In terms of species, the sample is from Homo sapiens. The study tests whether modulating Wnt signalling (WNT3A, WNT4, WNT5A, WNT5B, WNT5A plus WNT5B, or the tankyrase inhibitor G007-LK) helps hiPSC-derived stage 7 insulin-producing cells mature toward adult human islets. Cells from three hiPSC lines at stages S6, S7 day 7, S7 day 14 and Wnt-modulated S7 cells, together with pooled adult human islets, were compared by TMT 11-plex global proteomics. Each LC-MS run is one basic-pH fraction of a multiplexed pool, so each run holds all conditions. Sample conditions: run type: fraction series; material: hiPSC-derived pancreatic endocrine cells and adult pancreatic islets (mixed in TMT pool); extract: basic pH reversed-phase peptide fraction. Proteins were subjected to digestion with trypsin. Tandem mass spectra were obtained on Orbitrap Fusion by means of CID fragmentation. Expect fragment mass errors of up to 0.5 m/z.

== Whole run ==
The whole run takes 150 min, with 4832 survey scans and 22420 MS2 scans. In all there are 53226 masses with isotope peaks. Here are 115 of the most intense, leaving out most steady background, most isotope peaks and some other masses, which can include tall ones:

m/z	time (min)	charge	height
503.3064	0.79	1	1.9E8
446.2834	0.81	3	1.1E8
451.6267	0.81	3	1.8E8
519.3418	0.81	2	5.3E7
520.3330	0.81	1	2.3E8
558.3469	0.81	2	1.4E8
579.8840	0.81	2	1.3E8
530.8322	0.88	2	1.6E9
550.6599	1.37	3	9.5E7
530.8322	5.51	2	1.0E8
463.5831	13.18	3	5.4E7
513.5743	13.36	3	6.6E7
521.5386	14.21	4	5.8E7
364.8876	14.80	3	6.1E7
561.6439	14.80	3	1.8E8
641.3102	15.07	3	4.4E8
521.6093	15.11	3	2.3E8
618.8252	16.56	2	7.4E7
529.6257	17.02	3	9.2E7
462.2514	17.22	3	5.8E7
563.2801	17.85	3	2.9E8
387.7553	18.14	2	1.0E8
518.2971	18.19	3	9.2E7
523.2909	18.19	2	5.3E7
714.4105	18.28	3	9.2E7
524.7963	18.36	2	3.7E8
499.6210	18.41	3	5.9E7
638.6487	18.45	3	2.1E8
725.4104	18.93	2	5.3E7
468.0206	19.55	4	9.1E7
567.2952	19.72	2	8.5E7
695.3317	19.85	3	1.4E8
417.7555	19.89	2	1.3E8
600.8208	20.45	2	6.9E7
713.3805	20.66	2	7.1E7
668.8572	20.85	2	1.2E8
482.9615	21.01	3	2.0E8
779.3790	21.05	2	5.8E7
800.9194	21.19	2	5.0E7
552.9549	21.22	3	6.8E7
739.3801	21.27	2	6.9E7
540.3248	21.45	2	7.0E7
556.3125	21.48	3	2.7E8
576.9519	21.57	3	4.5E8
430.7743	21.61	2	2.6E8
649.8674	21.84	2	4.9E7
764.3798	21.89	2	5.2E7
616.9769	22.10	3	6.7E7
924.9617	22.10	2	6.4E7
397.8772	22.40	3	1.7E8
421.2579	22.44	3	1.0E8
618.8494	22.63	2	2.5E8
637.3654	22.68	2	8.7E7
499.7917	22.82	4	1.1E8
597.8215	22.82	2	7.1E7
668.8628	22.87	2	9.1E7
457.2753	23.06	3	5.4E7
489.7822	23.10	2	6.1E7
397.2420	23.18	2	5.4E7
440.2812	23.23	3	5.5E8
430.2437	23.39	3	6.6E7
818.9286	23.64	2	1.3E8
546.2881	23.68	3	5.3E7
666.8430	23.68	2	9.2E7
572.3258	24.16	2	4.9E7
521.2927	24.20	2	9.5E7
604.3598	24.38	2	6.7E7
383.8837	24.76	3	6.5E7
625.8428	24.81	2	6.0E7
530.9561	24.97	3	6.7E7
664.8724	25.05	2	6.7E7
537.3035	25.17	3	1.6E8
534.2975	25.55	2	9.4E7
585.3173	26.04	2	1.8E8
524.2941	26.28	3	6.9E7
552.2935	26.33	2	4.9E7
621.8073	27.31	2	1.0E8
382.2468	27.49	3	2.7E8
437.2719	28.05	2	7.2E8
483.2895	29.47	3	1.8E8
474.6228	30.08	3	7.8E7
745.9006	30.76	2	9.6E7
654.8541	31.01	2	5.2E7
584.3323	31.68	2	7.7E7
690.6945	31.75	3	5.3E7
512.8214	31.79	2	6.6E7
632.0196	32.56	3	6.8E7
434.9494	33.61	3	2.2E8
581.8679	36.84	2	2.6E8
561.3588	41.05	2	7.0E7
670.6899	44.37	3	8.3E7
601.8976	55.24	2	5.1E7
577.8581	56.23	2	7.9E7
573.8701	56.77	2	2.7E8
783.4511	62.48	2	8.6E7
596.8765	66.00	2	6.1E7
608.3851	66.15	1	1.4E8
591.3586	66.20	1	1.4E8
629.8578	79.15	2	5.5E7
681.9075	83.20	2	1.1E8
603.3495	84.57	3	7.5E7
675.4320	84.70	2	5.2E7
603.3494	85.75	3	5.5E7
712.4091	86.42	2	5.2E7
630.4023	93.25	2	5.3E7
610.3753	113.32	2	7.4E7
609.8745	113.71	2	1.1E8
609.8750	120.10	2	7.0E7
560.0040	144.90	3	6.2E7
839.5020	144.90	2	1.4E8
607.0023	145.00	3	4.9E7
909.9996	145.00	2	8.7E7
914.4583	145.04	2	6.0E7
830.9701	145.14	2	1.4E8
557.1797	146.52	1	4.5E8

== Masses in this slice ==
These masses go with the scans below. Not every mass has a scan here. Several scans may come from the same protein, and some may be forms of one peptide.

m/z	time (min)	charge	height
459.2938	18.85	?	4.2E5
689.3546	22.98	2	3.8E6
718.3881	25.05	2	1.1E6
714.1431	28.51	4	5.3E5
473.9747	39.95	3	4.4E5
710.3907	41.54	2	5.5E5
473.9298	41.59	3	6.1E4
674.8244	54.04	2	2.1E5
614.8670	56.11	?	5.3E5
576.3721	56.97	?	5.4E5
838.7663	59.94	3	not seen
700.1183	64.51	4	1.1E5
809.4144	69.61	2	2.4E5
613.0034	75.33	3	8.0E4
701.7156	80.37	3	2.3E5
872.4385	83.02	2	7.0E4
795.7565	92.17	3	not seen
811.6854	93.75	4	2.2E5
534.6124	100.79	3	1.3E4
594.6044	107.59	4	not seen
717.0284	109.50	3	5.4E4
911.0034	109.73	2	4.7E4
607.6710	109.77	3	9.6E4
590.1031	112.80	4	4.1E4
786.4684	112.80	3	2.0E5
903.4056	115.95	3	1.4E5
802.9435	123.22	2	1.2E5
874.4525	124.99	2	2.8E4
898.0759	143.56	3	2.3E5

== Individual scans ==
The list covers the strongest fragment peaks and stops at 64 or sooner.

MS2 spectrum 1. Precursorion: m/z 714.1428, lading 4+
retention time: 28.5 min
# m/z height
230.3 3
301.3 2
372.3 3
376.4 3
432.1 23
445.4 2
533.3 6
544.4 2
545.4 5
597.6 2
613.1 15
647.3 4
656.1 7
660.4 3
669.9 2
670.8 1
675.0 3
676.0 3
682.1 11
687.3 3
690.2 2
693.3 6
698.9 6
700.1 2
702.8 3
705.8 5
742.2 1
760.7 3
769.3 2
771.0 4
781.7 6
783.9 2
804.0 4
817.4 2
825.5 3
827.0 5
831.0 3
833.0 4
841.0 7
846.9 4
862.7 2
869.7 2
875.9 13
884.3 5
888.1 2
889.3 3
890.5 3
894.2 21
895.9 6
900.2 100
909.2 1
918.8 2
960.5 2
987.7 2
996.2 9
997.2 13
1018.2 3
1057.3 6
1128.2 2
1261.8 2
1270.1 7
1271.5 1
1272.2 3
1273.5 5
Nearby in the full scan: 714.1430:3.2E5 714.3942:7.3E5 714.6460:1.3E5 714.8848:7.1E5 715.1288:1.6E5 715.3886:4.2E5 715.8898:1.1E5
What each peak is: y1+ (376.4) | y3++ (432.1) | y10+++ (613.1) | b10++ (781.7) | b11++ (831.0) | b6+ (889.3) | y10++ (918.8) | b14++ (996.2)
Candidate sequences:
  [TMT6plex]-SQVSEEEGK[TMT6plex]EVESDK[TMT6plex]EK[TMT6plex] | 99%
Protein: Protein 4.1 (EPB41, P11171)

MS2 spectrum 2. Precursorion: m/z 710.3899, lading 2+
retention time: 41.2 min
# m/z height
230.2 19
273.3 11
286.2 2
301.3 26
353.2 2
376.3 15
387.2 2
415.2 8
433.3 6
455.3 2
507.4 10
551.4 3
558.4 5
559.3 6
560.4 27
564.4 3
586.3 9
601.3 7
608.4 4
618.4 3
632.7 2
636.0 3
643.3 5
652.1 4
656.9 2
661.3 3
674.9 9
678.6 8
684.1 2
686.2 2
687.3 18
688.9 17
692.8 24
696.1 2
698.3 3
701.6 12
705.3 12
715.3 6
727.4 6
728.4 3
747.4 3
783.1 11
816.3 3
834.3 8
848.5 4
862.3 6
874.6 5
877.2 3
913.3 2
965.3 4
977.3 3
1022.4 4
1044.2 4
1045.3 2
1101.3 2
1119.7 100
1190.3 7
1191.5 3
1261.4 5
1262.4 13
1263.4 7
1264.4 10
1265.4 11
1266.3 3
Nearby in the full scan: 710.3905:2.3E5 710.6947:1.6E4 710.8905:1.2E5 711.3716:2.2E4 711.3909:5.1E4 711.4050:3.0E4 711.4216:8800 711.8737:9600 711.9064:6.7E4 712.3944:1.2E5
What each peak is: a1+ (273.3) | b1+ (301.3) | y1+ (376.3) | b3+ (455.3) | y2+ (507.4) | a4+ (558.4) | y8++ (560.4) | b4+ (586.3) | y3+ (608.4) | y4-H2O+ or a5+ (687.3) | prec-H2O++ (701.6) | y4+ (705.3) | b5+ (715.3) | y5-H2O+ (816.3) | b7+ (913.3) | y8+ (1119.7)
Candidate sequences:
  [TMT6plex]-APGMEPTMK[TMT6plex] | 99%
Protein: CCR4-NOT transcription complex subunit 2 (CNOT2, Q9NZN8)

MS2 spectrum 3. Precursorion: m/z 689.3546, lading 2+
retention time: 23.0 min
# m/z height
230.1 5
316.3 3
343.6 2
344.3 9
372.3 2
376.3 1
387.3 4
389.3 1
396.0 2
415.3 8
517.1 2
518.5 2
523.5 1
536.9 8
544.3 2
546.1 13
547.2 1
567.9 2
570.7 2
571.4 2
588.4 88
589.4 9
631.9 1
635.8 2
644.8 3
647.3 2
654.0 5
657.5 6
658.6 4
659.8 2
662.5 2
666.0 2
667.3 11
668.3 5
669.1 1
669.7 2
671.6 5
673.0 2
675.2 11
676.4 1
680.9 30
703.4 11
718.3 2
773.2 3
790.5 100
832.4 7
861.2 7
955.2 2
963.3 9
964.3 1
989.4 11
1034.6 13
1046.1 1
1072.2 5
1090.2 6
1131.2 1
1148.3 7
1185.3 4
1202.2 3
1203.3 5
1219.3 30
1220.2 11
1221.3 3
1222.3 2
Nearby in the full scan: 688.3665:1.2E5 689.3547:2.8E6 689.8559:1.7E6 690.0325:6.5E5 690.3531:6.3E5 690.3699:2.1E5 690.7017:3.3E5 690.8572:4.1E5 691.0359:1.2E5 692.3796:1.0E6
What each peak is: a1+ (316.3) | b1+ (344.3) | a2+ (387.3) | b2+ (415.3) | b3+ (546.1) | b3+ 13C (547.2) | y5+ (588.4) | y5+ 13C (589.4) | a4+ (647.3) | b4+ (675.2) | b4+ 13C (676.4) | y6+ (703.4) | b5-NH3+ (773.2) | b5+ (790.5) | y7+ (832.4) | b6+ (861.2) | y8+ (963.3) | y8+ 13C (964.3) | b7+ (989.4) | y9+ (1034.6)
Candidate sequences:
  [TMT6plex]-NAMEDAQTLR | 99%
Protein: Annexin A4 (ANXA4, P09525)

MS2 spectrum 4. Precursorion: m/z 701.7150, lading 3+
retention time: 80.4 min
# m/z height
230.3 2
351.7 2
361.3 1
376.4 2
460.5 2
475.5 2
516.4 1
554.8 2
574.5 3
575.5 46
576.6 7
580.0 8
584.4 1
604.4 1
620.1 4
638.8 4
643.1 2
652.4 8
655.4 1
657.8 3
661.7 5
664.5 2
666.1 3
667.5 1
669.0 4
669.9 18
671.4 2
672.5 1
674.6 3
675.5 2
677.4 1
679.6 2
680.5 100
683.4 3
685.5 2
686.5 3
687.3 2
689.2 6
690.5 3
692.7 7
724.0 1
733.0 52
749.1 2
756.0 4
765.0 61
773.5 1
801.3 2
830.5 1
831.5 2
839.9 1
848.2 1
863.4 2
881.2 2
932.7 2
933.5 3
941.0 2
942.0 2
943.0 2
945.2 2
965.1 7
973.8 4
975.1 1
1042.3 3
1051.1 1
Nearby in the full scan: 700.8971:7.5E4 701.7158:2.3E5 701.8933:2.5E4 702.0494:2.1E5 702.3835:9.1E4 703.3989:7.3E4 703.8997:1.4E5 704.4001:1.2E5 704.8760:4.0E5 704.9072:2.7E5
What each peak is: b3+ (575.5) | b3+ 13C (576.6) | b6++ (580.0) | b8++ (692.7) | y11++ (765.0) | b5+ (801.3) | b13++ (965.1)
Candidate sequences:
  [TMT6plex]-MVDPEK[TMT6plex]PQLGM[Oxidation]IDR | 98%
Protein: Poly [ADP-ribose] polymerase 1 (PARP1, P09874)

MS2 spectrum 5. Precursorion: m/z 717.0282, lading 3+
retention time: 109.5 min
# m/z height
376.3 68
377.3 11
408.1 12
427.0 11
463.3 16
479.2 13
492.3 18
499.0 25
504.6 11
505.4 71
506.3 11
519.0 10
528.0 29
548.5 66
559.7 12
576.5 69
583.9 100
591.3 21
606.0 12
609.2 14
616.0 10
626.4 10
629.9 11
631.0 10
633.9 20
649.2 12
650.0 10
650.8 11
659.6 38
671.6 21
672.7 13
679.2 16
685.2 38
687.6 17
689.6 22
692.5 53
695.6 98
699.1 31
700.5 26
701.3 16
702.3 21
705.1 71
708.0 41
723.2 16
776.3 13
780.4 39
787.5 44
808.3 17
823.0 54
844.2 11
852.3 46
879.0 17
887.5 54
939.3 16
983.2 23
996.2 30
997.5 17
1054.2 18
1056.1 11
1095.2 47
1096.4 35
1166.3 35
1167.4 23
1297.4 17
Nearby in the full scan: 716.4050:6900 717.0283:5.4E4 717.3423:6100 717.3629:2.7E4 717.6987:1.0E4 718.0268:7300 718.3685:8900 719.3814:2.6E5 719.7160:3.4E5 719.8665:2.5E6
What each peak is: y1+ (376.3) | y1+ 13C (377.3) | y6++ (492.3) | b7++ (499.0) | y2+ (505.4) | y2+ 13C (506.3) | y7++ (528.0) | b8++ (548.5) | b9++ (583.9) | y9++ (606.0) | b10++ (649.2) | y10++ (687.6) | y4+ (723.2) | b5+ (776.3) | b12++ (787.5) | b13++ (823.0) | y5+ (852.3) | b14++ (887.5) | b6+ (939.3) | y6+ (983.2) | b7+ (996.2) | y7+ (1054.2) | b9+ (1166.3) | b9+ 13C (1167.4) | b10+ (1297.4)
Candidate sequences:
  [TMT6plex]-AFVDNYGVAMEM[Oxidation]AEK[TMT6plex] | 99%
Protein: Breakpoint cluster region protein (BCR, P11274)

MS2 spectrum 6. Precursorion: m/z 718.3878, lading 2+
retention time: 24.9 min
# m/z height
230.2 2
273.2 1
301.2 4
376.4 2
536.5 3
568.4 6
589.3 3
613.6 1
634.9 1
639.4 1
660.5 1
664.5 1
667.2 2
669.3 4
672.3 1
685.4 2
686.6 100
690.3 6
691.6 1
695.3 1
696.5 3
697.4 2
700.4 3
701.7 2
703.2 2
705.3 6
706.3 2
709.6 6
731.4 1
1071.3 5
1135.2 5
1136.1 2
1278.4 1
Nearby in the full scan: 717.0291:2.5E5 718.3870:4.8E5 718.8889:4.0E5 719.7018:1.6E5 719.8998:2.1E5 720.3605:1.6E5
Relative to scan 2, the neutral mass is about 16.00 Da heavier. Recurring here: that scan's b1+ and y4+. Shifted by that mass, divided by the ion's charge: that scan's b5+ to 731.4, y8++ to 568.4.
What each peak is: b1+ (301.2) | y8++ (568.4) | a5+ (703.2) | y4+ (705.3) | y4+ 13C (706.3) | prec-H2O++ (709.6) | b5+ (731.4)
Candidate sequences:
  [TMT6plex]-APGM[Oxidation]EPTMK[TMT6plex] | 85%
Protein: CCR4-NOT transcription complex subunit 2 (CNOT2, Q9NZN8)

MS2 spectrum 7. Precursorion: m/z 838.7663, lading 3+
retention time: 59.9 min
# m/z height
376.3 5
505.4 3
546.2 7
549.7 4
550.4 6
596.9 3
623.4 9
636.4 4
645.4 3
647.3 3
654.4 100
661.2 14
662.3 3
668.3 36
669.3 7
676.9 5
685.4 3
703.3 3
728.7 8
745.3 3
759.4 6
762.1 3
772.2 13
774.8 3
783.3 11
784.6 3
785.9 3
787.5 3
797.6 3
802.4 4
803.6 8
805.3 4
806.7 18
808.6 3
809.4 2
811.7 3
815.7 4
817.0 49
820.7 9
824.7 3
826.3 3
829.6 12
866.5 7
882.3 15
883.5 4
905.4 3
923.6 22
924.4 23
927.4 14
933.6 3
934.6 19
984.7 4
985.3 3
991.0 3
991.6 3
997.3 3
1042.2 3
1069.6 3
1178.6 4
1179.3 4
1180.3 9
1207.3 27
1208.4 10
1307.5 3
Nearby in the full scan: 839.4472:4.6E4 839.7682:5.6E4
What each peak is: y1+ (376.3) | y2+ (505.4) | b4+ (546.2) | b8++ (596.9) | b9++ (654.4) | b5+ (661.2) | b5+ 13C (662.3) | y3+ (668.3) | y3+ 13C (669.3) | b11++ (759.4) | y4+ (783.3) | b12++ (817.0) | b13++ (866.5) | y5+ (882.3) | b14++ (924.4) | y12++ (927.4) | y6+ (997.3) | b9+ (1307.5)
Candidate sequences:
  [TMT6plex]-GGSDDSSK[TMT6plex]DPIDVN[Deamidated]YEK[TMT6plex] | 95%
Protein: Poly [ADP-ribose] polymerase 1 (PARP1, P09874)

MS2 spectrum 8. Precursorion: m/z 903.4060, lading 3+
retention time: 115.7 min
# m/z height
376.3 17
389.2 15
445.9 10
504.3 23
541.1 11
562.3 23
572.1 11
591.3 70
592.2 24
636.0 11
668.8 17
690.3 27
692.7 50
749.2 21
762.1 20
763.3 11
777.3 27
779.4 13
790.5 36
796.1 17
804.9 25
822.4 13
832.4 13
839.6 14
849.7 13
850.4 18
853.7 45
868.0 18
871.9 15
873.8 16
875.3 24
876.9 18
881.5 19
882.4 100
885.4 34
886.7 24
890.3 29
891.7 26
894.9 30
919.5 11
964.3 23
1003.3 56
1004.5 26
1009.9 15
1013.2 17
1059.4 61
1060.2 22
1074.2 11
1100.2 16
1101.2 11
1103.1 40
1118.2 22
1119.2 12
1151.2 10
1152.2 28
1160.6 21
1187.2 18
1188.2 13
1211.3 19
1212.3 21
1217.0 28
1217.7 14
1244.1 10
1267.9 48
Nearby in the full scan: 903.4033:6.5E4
What each peak is: y3+ (389.2) | y4+ (504.3) | y5+ (591.3) | y5+ 13C (592.2) | y6+ (690.3) | b5+ (777.3) | y14++ or b13-H2O++ (796.1) | b13++ (804.9) | y15++ (853.7) | b6+ (890.3) | b15-H2O++ (919.5) | b16++ (1009.9) | b17++ (1059.4) | b18++ (1103.1) | b19++ (1160.6) | b20++ (1217.0) | b21++ (1267.9)
Candidate sequences:
  [TMT6plex]-DGEM[Oxidation]VLLDGGC[Carbamidomethyl]ESSC[Carbamidomethyl]YVSDITR | 99%
Protein: Xaa-Pro aminopeptidase 3 (XPNPEP3, Q9NQH7)

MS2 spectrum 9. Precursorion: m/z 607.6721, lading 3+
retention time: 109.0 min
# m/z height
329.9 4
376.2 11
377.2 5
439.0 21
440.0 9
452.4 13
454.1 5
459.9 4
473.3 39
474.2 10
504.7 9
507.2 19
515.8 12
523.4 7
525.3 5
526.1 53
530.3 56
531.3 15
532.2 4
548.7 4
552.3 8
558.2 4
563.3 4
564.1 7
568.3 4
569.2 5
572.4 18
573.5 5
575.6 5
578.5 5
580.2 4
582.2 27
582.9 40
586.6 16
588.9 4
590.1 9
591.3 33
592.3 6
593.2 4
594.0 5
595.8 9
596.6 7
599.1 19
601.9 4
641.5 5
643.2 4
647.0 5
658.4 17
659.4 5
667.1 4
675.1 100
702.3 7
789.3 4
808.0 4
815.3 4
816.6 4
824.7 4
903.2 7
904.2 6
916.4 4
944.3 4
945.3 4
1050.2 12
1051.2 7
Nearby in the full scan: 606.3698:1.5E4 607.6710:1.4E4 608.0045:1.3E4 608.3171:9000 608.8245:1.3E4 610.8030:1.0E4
What each peak is: y1+ (376.2) | b6++ (452.4) | y6++ (459.9) | y2+ (473.3) | y2+ 13C (474.2) | b7++ (526.1) | y3+ (530.3) | y3+ 13C (531.3) | b8++ (582.2) | y8++ (590.1) | y4+ (658.4) | y4+ 13C (659.4) | b10++ (675.1)
Candidate sequences:
  [TMT6plex]-ADVQMEFIQGPK[TMT6plex] | 99%
Protein: Microtubule-associated protein 2 (MAP2, P11137)

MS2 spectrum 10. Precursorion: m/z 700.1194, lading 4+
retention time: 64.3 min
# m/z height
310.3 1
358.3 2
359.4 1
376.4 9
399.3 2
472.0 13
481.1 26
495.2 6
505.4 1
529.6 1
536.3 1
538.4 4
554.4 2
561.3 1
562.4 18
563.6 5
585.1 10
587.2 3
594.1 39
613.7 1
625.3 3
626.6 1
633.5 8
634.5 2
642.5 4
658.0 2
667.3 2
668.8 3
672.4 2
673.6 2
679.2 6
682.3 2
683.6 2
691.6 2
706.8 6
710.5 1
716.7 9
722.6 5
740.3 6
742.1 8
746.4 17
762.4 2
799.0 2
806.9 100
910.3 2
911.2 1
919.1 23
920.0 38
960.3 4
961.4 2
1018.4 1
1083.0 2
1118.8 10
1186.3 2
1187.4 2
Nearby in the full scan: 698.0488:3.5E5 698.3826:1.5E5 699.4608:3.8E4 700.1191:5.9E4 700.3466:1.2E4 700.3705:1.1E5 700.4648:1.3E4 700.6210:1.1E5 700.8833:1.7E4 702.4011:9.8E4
What each peak is: y1+ (376.4) | b4-H2O++ or y6-H2O++ (472.0) | b4++ or y6++ (481.1) | y2+ (562.4) | y2+ 13C (563.6) | y8++ (594.1) | y3+ (633.5) | y3+ 13C (634.5) | b7++ (642.5) | b2+ (716.7) | b9++ (742.1) | b10++ (806.9) | y14++ or b12++ (920.0) | b16++ (1118.8)
Candidate sequences:
  [TMT6plex]-K[TMT6plex]EDEPPEQAEPEPTEAWK[TMT6plex] | 99%
Protein: Protein 4.1 (EPB41, P11171)

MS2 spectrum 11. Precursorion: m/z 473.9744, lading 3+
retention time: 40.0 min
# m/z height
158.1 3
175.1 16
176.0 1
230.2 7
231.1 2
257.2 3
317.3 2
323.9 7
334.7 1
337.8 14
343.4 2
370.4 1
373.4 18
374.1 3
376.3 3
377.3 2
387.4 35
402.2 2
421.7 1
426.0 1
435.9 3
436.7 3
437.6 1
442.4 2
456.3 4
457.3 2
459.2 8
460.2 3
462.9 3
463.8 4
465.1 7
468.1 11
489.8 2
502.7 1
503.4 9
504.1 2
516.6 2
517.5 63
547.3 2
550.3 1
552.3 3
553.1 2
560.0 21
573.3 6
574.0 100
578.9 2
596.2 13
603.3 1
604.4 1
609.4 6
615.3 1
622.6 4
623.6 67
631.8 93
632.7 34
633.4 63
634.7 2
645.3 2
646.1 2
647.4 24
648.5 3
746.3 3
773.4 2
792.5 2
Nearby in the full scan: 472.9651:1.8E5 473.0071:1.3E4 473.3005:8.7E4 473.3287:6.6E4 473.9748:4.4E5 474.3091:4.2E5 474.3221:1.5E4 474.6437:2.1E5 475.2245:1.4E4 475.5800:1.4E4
What each peak is: y1-NH3+ (158.1) | y1+ (175.1) | y2-NH3+ (257.2) | b2++ (337.8) | y3+ (387.4) | b4++ (435.9) | prec-H2O+++ (468.1) | b5++ (517.5) | b6++ (574.0) | b7++ (623.6) | y5+ (647.4) | y5+ 13C (648.5) | y6+ (746.3)
Candidate sequences:
  [TMT6plex]-SK[TMT6plex]VPYIVR | 99%
Protein: Breakpoint cluster region protein (BCR, P11274) (or a close relative)

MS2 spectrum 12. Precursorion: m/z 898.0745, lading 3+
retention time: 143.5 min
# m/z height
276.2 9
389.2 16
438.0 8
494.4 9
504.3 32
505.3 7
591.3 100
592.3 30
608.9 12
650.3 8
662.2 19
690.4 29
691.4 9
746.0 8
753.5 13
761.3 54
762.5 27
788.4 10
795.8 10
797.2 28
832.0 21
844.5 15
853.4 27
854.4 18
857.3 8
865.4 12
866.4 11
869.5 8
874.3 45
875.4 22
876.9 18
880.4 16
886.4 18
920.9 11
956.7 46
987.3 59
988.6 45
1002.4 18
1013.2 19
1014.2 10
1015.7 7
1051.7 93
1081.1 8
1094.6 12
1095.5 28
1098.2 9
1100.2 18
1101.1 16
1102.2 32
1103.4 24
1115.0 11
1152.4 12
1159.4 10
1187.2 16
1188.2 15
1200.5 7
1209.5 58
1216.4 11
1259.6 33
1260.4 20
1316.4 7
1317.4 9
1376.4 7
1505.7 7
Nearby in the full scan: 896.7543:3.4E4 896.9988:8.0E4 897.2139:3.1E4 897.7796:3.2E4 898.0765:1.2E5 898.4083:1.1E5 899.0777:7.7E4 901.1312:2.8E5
Against scan 8, this peptide measures about 15.99 Da lighter. The peaks in common include scan 8's y3+, y4+, y5+ and y6+. Shifted by that mass, divided by the ion's charge: that scan's b5+ to 761.3, b6+ to 874.3, b13++ to 797.2, b16++ to 1002.4, b17++ to 1051.7.
What each peak is: y2+ (276.2) | y3+ (389.2) | b6++ (438.0) | b7++ (494.4) | y4+ (504.3) | y4+ 13C (505.3) | y5+ (591.3) | y5+ 13C (592.3) | b10++ (608.9) | b4+ (662.2) | y6+ (690.4) | y6+ 13C (691.4) | b12++ (753.5) | b5+ (761.3) | b5+ 13C (762.5) | y14++ (795.8) | b13++ (797.2) | y15-H2O++ (844.5) | y7+ or y15++ (853.4) | b6-NH3+ (857.3) | b6+ (874.3) | b6+ 13C (875.4) | b7+ (987.3) | b16++ (1002.4) | y8+ (1013.2) | y8+ 13C (1014.2) | y18++ (1015.7) | b17++ (1051.7) | y9+ (1100.2) | b8+ (1102.2) | b19++ (1152.4) | b9+ (1159.4) | b10+ (1216.4) | b21++ (1259.6) | y11+ (1316.4) | b11+ (1376.4) | b12+ (1505.7)
Candidate sequences:
  [TMT6plex]-DGEMVLLDGGC[Carbamidomethyl]ESSC[Carbamidomethyl]YVSDITR | 99%
Protein: Xaa-Pro aminopeptidase 3 (XPNPEP3, Q9NQH7)

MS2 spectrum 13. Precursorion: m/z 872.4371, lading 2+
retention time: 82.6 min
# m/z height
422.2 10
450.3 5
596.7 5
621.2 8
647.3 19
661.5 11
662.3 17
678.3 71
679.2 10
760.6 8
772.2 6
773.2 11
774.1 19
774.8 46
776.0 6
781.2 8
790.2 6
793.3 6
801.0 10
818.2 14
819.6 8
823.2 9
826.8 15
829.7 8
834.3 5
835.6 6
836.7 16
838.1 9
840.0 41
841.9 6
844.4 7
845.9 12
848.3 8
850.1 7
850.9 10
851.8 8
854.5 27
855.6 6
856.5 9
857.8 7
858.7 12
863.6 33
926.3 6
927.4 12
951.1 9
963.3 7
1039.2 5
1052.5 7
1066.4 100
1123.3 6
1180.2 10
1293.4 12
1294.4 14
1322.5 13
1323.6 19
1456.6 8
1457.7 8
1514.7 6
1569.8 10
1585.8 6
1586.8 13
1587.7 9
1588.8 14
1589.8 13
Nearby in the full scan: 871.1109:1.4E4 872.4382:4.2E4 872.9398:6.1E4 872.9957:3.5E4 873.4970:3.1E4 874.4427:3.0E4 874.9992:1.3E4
What each peak is: a2+ (422.2) | b2+ (450.3) | b4+ (621.2) | y5+ (678.3) | y5+ 13C (679.2) | b5+ (781.2) | y6+ (793.3) | b6+ (838.1) | prec-H2O++ (863.6) | y8+ (963.3) | b8+ (1066.4) | y9+ (1123.3) | b9+ (1180.2) | b10+ (1293.4) | y11+ (1294.4) | b11+ (1456.6) | y12+ (1457.7) | b12+ (1569.8)
Candidate sequences:
  [TMT6plex]-GYGNC[Carbamidomethyl]GLDNLYLR | 99%
Protein: Zinc finger protein 195 (ZNF195, O14628)

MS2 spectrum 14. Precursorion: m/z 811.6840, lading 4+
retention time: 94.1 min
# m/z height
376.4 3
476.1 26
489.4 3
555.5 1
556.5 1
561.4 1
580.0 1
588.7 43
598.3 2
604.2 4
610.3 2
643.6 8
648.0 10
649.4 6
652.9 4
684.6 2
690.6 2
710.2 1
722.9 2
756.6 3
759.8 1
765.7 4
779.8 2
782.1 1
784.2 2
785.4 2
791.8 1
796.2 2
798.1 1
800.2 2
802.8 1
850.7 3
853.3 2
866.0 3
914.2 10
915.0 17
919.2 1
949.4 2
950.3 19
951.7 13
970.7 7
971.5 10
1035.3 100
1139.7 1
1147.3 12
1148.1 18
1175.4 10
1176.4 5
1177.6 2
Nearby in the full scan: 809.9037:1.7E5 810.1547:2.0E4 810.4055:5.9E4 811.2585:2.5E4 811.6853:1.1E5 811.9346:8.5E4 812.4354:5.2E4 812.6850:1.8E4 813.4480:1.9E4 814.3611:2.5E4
What each peak is: y1+ (376.4) | y6++ (476.1) | y2+ (489.4) | y8++ (588.7) | b9++ (643.6) | y3+ (649.4) | b11++ (756.6) | b13++ (850.7) | y6+ (950.3) | b16++ (1035.3) | y8+ (1175.4) | y8+ 13C (1176.4)
Candidate sequences:
  [TMT6plex]-ELQQAQTTRPESTQIQPQPGFC[Carbamidomethyl]IK[TMT6plex] | 99%
Protein: PIH1 domain-containing protein 1 (PIH1D1, Q9NWS0)

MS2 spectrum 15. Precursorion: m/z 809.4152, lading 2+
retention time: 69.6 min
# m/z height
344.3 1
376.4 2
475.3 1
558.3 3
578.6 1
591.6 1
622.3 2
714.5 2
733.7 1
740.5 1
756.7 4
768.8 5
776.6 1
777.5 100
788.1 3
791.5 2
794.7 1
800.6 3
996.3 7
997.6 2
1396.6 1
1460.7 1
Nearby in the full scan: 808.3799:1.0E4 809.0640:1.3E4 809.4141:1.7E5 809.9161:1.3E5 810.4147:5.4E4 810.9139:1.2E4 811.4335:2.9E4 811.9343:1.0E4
What each peak is: b1+ (344.3) | y1+ (376.4) | b2+ (475.3) | b3+ (622.3) | prec-H2O++ (800.6)
Candidate sequences:
  [TMT6plex]-NMM[Oxidation]PSSFAMK[TMT6plex] | 80%
  [TMT6plex]-NM[Oxidation]MPSSFAMK[TMT6plex] | 10%
The peaks do not settle the modification site.
Protein: Ribosome quality control complex subunit NEMF (NEMF, O60524)

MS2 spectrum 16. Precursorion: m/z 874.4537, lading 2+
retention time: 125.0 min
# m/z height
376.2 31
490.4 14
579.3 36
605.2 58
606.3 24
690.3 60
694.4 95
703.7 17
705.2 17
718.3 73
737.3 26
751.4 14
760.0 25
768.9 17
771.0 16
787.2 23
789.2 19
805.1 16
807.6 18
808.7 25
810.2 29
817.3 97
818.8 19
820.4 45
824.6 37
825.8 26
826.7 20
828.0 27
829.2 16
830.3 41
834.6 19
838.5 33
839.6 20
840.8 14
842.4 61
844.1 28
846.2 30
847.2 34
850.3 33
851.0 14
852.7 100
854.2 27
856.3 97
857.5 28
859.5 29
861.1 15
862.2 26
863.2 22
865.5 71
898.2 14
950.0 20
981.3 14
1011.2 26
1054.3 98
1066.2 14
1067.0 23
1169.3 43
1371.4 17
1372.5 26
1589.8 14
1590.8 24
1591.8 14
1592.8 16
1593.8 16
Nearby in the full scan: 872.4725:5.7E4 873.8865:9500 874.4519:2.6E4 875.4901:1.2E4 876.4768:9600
What each peak is: y1+ (376.2) | b3+ (579.3) | b4+ (694.4) | y4+ (737.3) | b5+ (751.4) | y5+ (850.3) | prec-H2O++ (865.5) | b6+ (898.2) | y7+ (1054.3) | y8+ (1169.3) | y10+ (1371.4) | b10+ (1372.5)
Candidate sequences:
  [TMT6plex]-FSDN[Deamidated]GFLMTEK[TMT6plex] | 99%
Protein: Beta-mannosidase (MANBA, O00462)

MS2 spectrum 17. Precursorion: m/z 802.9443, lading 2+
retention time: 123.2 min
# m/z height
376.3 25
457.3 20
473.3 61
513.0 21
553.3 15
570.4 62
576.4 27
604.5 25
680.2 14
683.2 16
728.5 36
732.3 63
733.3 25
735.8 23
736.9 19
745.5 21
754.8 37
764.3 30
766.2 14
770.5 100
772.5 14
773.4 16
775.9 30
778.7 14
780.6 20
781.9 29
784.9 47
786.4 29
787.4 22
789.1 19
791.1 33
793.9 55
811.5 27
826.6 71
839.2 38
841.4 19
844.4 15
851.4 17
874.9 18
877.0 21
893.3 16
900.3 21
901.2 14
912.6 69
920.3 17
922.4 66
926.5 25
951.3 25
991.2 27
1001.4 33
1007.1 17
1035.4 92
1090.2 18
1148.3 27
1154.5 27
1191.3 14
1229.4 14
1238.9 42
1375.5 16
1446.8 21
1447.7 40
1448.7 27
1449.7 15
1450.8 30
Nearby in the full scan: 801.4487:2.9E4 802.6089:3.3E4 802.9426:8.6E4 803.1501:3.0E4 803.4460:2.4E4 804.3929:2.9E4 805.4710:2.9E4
What each peak is: b3+ (457.3) | y5+ (473.3) | y6-NH3+ (553.3) | y6+ (570.4) | a4+ (576.4) | b4+ (604.5) | y7+ (683.2) | b5+ (764.3) | prec-H2O++ (793.9) | y9+ (841.4) | b6+ (851.4) | b7+ (922.4) | y10+ (1001.4) | b8+ (1035.4)
Candidate sequences:
  [TMT6plex]-GGLFC[Carbamidomethyl]SALPGAGLR | 99%
Protein: Tectonin beta-propeller repeat-containing protein 2 (TECPR2, O15040)

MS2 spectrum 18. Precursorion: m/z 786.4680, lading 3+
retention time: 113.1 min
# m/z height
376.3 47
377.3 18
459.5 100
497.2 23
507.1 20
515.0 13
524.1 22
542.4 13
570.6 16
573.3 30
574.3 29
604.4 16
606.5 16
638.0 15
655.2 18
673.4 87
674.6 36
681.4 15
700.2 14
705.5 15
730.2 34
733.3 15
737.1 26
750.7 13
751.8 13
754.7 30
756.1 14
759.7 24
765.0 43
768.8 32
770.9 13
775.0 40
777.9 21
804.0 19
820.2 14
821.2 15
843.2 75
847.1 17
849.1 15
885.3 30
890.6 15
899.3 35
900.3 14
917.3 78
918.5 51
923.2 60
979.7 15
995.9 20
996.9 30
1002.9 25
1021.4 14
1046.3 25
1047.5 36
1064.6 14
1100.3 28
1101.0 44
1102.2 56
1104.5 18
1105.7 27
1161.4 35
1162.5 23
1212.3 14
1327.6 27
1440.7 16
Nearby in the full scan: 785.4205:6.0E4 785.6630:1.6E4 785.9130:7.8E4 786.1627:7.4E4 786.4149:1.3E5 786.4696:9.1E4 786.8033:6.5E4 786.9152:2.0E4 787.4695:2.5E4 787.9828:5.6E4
What each peak is: y1+ (376.3) | y4++ or a3+ (459.5) | b8++ (507.1) | y5++ or y10-H2O+++ (524.1) | b9++ (542.4) | y6++ (573.3) | y7++ (638.0) | b5+ or y8++ (673.4) | y9++ (730.2) | y2+ (733.3) | b14-H2O++ (804.0) | y11++ (843.2) | b7+ (899.3) | b7+ 13C (900.3) | y4+ (917.3) | y14++ (979.7) | b12+ (1440.7)
Candidate sequences:
  [TMT6plex]-GLSSVPEIAEVEPSK[TMT6plex]K[TMT6plex] | 99%
Protein: Microtubule-associated protein 2 (MAP2, P11137)

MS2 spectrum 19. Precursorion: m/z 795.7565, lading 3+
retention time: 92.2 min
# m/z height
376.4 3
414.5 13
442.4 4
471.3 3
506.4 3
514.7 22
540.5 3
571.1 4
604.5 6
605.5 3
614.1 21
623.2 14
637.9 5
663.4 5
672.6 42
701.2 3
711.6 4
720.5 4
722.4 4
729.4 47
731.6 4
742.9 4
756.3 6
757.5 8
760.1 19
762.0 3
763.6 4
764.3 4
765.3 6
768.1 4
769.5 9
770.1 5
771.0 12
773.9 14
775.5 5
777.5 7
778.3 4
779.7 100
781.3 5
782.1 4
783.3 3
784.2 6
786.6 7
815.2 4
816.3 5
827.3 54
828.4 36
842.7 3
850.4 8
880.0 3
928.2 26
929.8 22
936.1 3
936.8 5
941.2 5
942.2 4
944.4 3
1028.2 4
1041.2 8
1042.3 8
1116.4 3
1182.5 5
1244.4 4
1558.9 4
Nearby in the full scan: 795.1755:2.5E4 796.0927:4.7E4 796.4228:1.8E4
What each peak is: y7++ (414.5) | b8++ (514.7) | b3+ (571.1) | b10-H2O++ or b10-NH3++ (614.1) | b10++ (623.2) | b11++ (672.6) | y13++ (722.4) | b12++ (729.4) | b5+ (756.3) | b13++ (779.7) | y7+ (827.3) | y7+ 13C (828.4) | y8+ (928.2) | y9+ (1041.2) | b10+ (1244.4)
Candidate sequences:
  [TMT6plex]-IVEGQGQSSEVITPPEEISR as its M+1 isotope | 90%
Protein: Kinesin-like protein KIF1B (KIF1B, O60333)

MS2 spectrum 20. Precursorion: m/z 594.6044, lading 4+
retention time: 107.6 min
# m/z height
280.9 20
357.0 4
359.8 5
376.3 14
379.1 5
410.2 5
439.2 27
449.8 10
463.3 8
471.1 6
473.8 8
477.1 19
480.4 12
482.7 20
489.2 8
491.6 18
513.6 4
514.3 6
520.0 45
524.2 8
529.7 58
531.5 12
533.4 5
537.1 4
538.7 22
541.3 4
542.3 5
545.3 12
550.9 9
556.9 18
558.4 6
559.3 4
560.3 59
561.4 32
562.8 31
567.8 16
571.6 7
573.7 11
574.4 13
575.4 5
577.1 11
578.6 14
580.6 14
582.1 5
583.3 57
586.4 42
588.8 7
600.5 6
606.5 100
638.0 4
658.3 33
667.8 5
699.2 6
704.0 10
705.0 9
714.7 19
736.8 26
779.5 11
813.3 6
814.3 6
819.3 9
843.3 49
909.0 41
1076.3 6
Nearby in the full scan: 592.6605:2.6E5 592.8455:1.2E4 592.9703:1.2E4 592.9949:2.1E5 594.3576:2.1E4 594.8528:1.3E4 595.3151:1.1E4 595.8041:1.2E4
What each peak is: y3++ (280.9) | y1+ (376.3) | y5++ (410.2) | y2+ (463.3) | y8+++ (473.8) | y7++ (531.5) | y3-H2O+ (542.3) | y3+ (560.3) | b4+ (586.4) | b9++ (658.3) | b10++ (714.7) | y5+ (819.3) | b12++ or b7+ (843.3) | b13++ (909.0)
Candidate sequences:
  [TMT6plex]-VGTVIGSNK[TMT6plex]LEQMPSK[TMT6plex] | 99%
Protein: Poly [ADP-ribose] polymerase 1 (PARP1, P09874)

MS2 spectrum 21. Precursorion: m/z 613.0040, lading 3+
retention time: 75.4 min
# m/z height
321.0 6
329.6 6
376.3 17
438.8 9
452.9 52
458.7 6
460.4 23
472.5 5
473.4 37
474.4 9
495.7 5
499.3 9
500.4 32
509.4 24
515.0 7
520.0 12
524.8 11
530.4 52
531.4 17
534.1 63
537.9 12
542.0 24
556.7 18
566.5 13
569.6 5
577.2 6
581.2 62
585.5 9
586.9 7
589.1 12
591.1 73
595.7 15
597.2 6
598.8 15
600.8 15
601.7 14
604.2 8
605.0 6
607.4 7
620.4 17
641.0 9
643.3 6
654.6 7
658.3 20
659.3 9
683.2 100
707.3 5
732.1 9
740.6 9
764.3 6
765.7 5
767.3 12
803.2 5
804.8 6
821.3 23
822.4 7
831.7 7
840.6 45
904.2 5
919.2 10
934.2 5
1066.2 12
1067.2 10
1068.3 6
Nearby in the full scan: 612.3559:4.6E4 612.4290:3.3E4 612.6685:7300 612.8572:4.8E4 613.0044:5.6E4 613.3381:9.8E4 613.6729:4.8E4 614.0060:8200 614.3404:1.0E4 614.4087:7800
Relative to scan 9, the neutral mass is about 16.00 Da heavier. Recurring here: that scan's y1+, y2+, y3+ and y4+. Shifted by that mass, divided by the ion's charge: that scan's b7++ to 534.1, b10++ to 683.2.
What each peak is: y1+ (376.3) | y2+ (473.4) | y2+ 13C (474.4) | y3+ (530.4) | y3+ 13C (531.4) | b7++ (534.1) | b8-H2O++ (581.2) | b4+ (643.3) | b9++ (654.6) | y4+ (658.3) | y4+ 13C (659.3) | b10++ (683.2)
Candidate sequences:
  [TMT6plex]-ADVQM[Oxidation]EFIQGPK[TMT6plex] | 90%
Protein: Microtubule-associated protein 2 (MAP2, P11137)

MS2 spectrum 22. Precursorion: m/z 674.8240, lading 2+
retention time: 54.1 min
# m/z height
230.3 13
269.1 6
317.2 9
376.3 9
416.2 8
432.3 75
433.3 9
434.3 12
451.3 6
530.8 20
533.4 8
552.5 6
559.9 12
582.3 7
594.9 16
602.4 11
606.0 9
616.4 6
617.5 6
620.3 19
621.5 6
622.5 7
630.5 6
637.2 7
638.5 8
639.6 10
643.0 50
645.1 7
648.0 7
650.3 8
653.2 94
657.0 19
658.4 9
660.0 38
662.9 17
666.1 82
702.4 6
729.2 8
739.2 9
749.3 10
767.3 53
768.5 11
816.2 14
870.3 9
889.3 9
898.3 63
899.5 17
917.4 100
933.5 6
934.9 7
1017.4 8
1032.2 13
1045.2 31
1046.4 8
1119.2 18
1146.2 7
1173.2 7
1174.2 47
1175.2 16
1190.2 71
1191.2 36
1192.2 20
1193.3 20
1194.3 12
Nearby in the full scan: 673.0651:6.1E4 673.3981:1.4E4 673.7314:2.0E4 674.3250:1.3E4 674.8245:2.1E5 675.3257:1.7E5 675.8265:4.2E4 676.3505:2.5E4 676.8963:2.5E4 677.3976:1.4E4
What each peak is: b1+ (317.2) | b2+ (432.3) | b2+ 13C (433.3) | y3+ (451.3) | b3+ (533.4) | y4+ (582.3) | b4+ (620.3) | b4+ 13C (621.5) | prec-H2O++ (666.1) | y5+ (729.2) | a5+ (739.2) | b5-H2O+ (749.3) | b5+ (767.3) | b5+ 13C (768.5) | y6+ (816.2) | a6+ (870.3) | b6+ (898.3) | b6+ 13C (899.5) | y7+ (917.4) | a7+ (1017.4) | y8+ (1032.2) | b7+ (1045.2) | b7+ 13C (1046.4) | b8+ (1174.2) | b8+ 13C (1175.2)
Candidate sequences:
  [TMT6plex]-SDTSFMFQ[Deamidated]R | 98%
Protein: Annexin A4 (ANXA4, P09525)

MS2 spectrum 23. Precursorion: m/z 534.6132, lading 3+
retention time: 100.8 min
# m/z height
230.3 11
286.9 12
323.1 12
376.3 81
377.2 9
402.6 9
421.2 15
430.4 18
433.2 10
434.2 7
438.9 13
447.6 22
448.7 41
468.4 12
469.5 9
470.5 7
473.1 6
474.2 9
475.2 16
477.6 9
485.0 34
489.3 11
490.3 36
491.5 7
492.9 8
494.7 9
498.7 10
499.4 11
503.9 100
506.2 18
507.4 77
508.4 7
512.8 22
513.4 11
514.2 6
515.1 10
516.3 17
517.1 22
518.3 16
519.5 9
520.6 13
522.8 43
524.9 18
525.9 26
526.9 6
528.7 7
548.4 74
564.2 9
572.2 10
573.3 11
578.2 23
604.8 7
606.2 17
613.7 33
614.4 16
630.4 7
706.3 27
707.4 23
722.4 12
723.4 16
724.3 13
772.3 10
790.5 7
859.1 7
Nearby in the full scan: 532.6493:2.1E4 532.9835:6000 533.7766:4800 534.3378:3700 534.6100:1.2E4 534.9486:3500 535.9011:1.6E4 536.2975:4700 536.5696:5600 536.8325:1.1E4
What each peak is: y1+ (376.3) | y1+ 13C (377.2) | b2+ (475.2) | y2-H2O+ (489.3) | y7++ (498.7) | b7-H2O++ (503.9) | y2+ (507.4) | y2+ 13C (508.4) | b7++ (512.8) | prec-H2O+++ (528.7) | b8++ (548.4) | y8++ (564.2) | y3+ or a3+ (578.2) | b9-H2O++ (604.8) | b3+ (606.2) | b9++ (613.7) | b5+ (790.5)
Candidate sequences:
  [TMT6plex]-NMMPSSFAMK[TMT6plex] | 99%
Protein: Ribosome quality control complex subunit NEMF (NEMF, O60524)

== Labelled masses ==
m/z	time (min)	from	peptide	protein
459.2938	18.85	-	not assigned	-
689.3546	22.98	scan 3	[TMT6plex]-NAMEDAQTLR	ANXA4
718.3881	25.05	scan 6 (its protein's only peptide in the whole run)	[TMT6plex]-APGM[Oxidation]EPTMK[TMT6plex]	CNOT2 (rests on one peptide)
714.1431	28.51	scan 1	[TMT6plex]-SQVSEEEGK[TMT6plex]EVESDK[TMT6plex]EK[TMT6plex]	EPB41
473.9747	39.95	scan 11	[TMT6plex]-SK[TMT6plex]VPYIVR	BCR (or a close relative)
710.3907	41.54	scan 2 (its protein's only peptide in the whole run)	[TMT6plex]-APGMEPTMK[TMT6plex]	CNOT2 (rests on one peptide)
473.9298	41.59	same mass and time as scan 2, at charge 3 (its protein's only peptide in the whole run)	[TMT6plex]-APGMEPTMK[TMT6plex]	CNOT2 (rests on one peptide)
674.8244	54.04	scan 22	[TMT6plex]-SDTSFMFQ[Deamidated]R	ANXA4
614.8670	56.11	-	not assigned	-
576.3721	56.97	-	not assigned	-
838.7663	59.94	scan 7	[TMT6plex]-GGSDDSSK[TMT6plex]DPIDVN[Deamidated]YEK[TMT6plex]	PARP1
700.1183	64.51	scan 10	[TMT6plex]-K[TMT6plex]EDEPPEQAEPEPTEAWK[TMT6plex]	EPB41
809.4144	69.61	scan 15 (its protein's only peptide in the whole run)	[TMT6plex]-NMM[Oxidation]PSSFAMK[TMT6plex] (site uncertain)	NEMF (rests on one peptide)
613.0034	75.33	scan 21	[TMT6plex]-ADVQM[Oxidation]EFIQGPK[TMT6plex]	MAP2
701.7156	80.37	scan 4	[TMT6plex]-MVDPEK[TMT6plex]PQLGM[Oxidation]IDR	PARP1
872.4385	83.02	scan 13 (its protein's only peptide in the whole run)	[TMT6plex]-GYGNC[Carbamidomethyl]GLDNLYLR	ZNF195 (rests on one peptide)
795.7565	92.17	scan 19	[TMT6plex]-IVEGQGQSSEVITPPEEISR as its M+1 isotope	KIF1B
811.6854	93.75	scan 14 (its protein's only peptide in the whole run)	[TMT6plex]-ELQQAQTTRPESTQIQPQPGFC[Carbamidomethyl]IK[TMT6plex]	PIH1D1 (rests on one peptide)
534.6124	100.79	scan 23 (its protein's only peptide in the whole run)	[TMT6plex]-NMMPSSFAMK[TMT6plex]	NEMF (rests on one peptide)
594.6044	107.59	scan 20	[TMT6plex]-VGTVIGSNK[TMT6plex]LEQMPSK[TMT6plex]	PARP1
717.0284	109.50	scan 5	[TMT6plex]-AFVDNYGVAMEM[Oxidation]AEK[TMT6plex]	BCR
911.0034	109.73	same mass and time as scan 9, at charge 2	[TMT6plex]-ADVQMEFIQGPK[TMT6plex]	MAP2
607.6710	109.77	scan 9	[TMT6plex]-ADVQMEFIQGPK[TMT6plex]	MAP2
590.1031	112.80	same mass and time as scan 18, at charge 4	[TMT6plex]-GLSSVPEIAEVEPSK[TMT6plex]K[TMT6plex]	MAP2
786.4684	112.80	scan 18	[TMT6plex]-GLSSVPEIAEVEPSK[TMT6plex]K[TMT6plex]	MAP2
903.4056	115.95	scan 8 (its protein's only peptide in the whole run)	[TMT6plex]-DGEM[Oxidation]VLLDGGC[Carbamidomethyl]ESSC[Carbamidomethyl]YVSDITR	XPNPEP3 (rests on one peptide)
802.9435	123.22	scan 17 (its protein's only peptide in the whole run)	[TMT6plex]-GGLFC[Carbamidomethyl]SALPGAGLR	TECPR2 (rests on one peptide)
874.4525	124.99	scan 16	[TMT6plex]-FSDN[Deamidated]GFLMTEK[TMT6plex]	MANBA
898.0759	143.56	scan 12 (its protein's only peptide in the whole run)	[TMT6plex]-DGEMVLLDGGC[Carbamidomethyl]ESSC[Carbamidomethyl]YVSDITR	XPNPEP3 (rests on one peptide)

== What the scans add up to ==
- Scans 1 and 10: 2 peptides of Protein 4.1 (EPB41, P11171). These scans cover residues 92-108 and 598-615 of its 864 residues.
- Scans 3 and 22: 2 peptides of Annexin A4 (ANXA4, P09525). These scans cover residues 15-24 and 142-150 of its 319 residues.
- Scans 4, 7 and 20: 3 peptides of Poly [ADP-ribose] polymerase 1 (PARP1, P09874). These scans cover residues 143-156, 592-607 and 780-796 of its 1014 residues.
- Scans 5 and 11: 2 peptides of Breakpoint cluster region protein (BCR, P11274). These scans cover residues 593-607 and 1065-1072 of its 1271 residues. 1 of the peptides could also come from a close relative.
- Scans 9, 18 and 21: 2 peptides of Microtubule-associated protein 2 (MAP2, P11137). These scans cover residues 1018-1033 and 1190-1201 of its 1827 residues.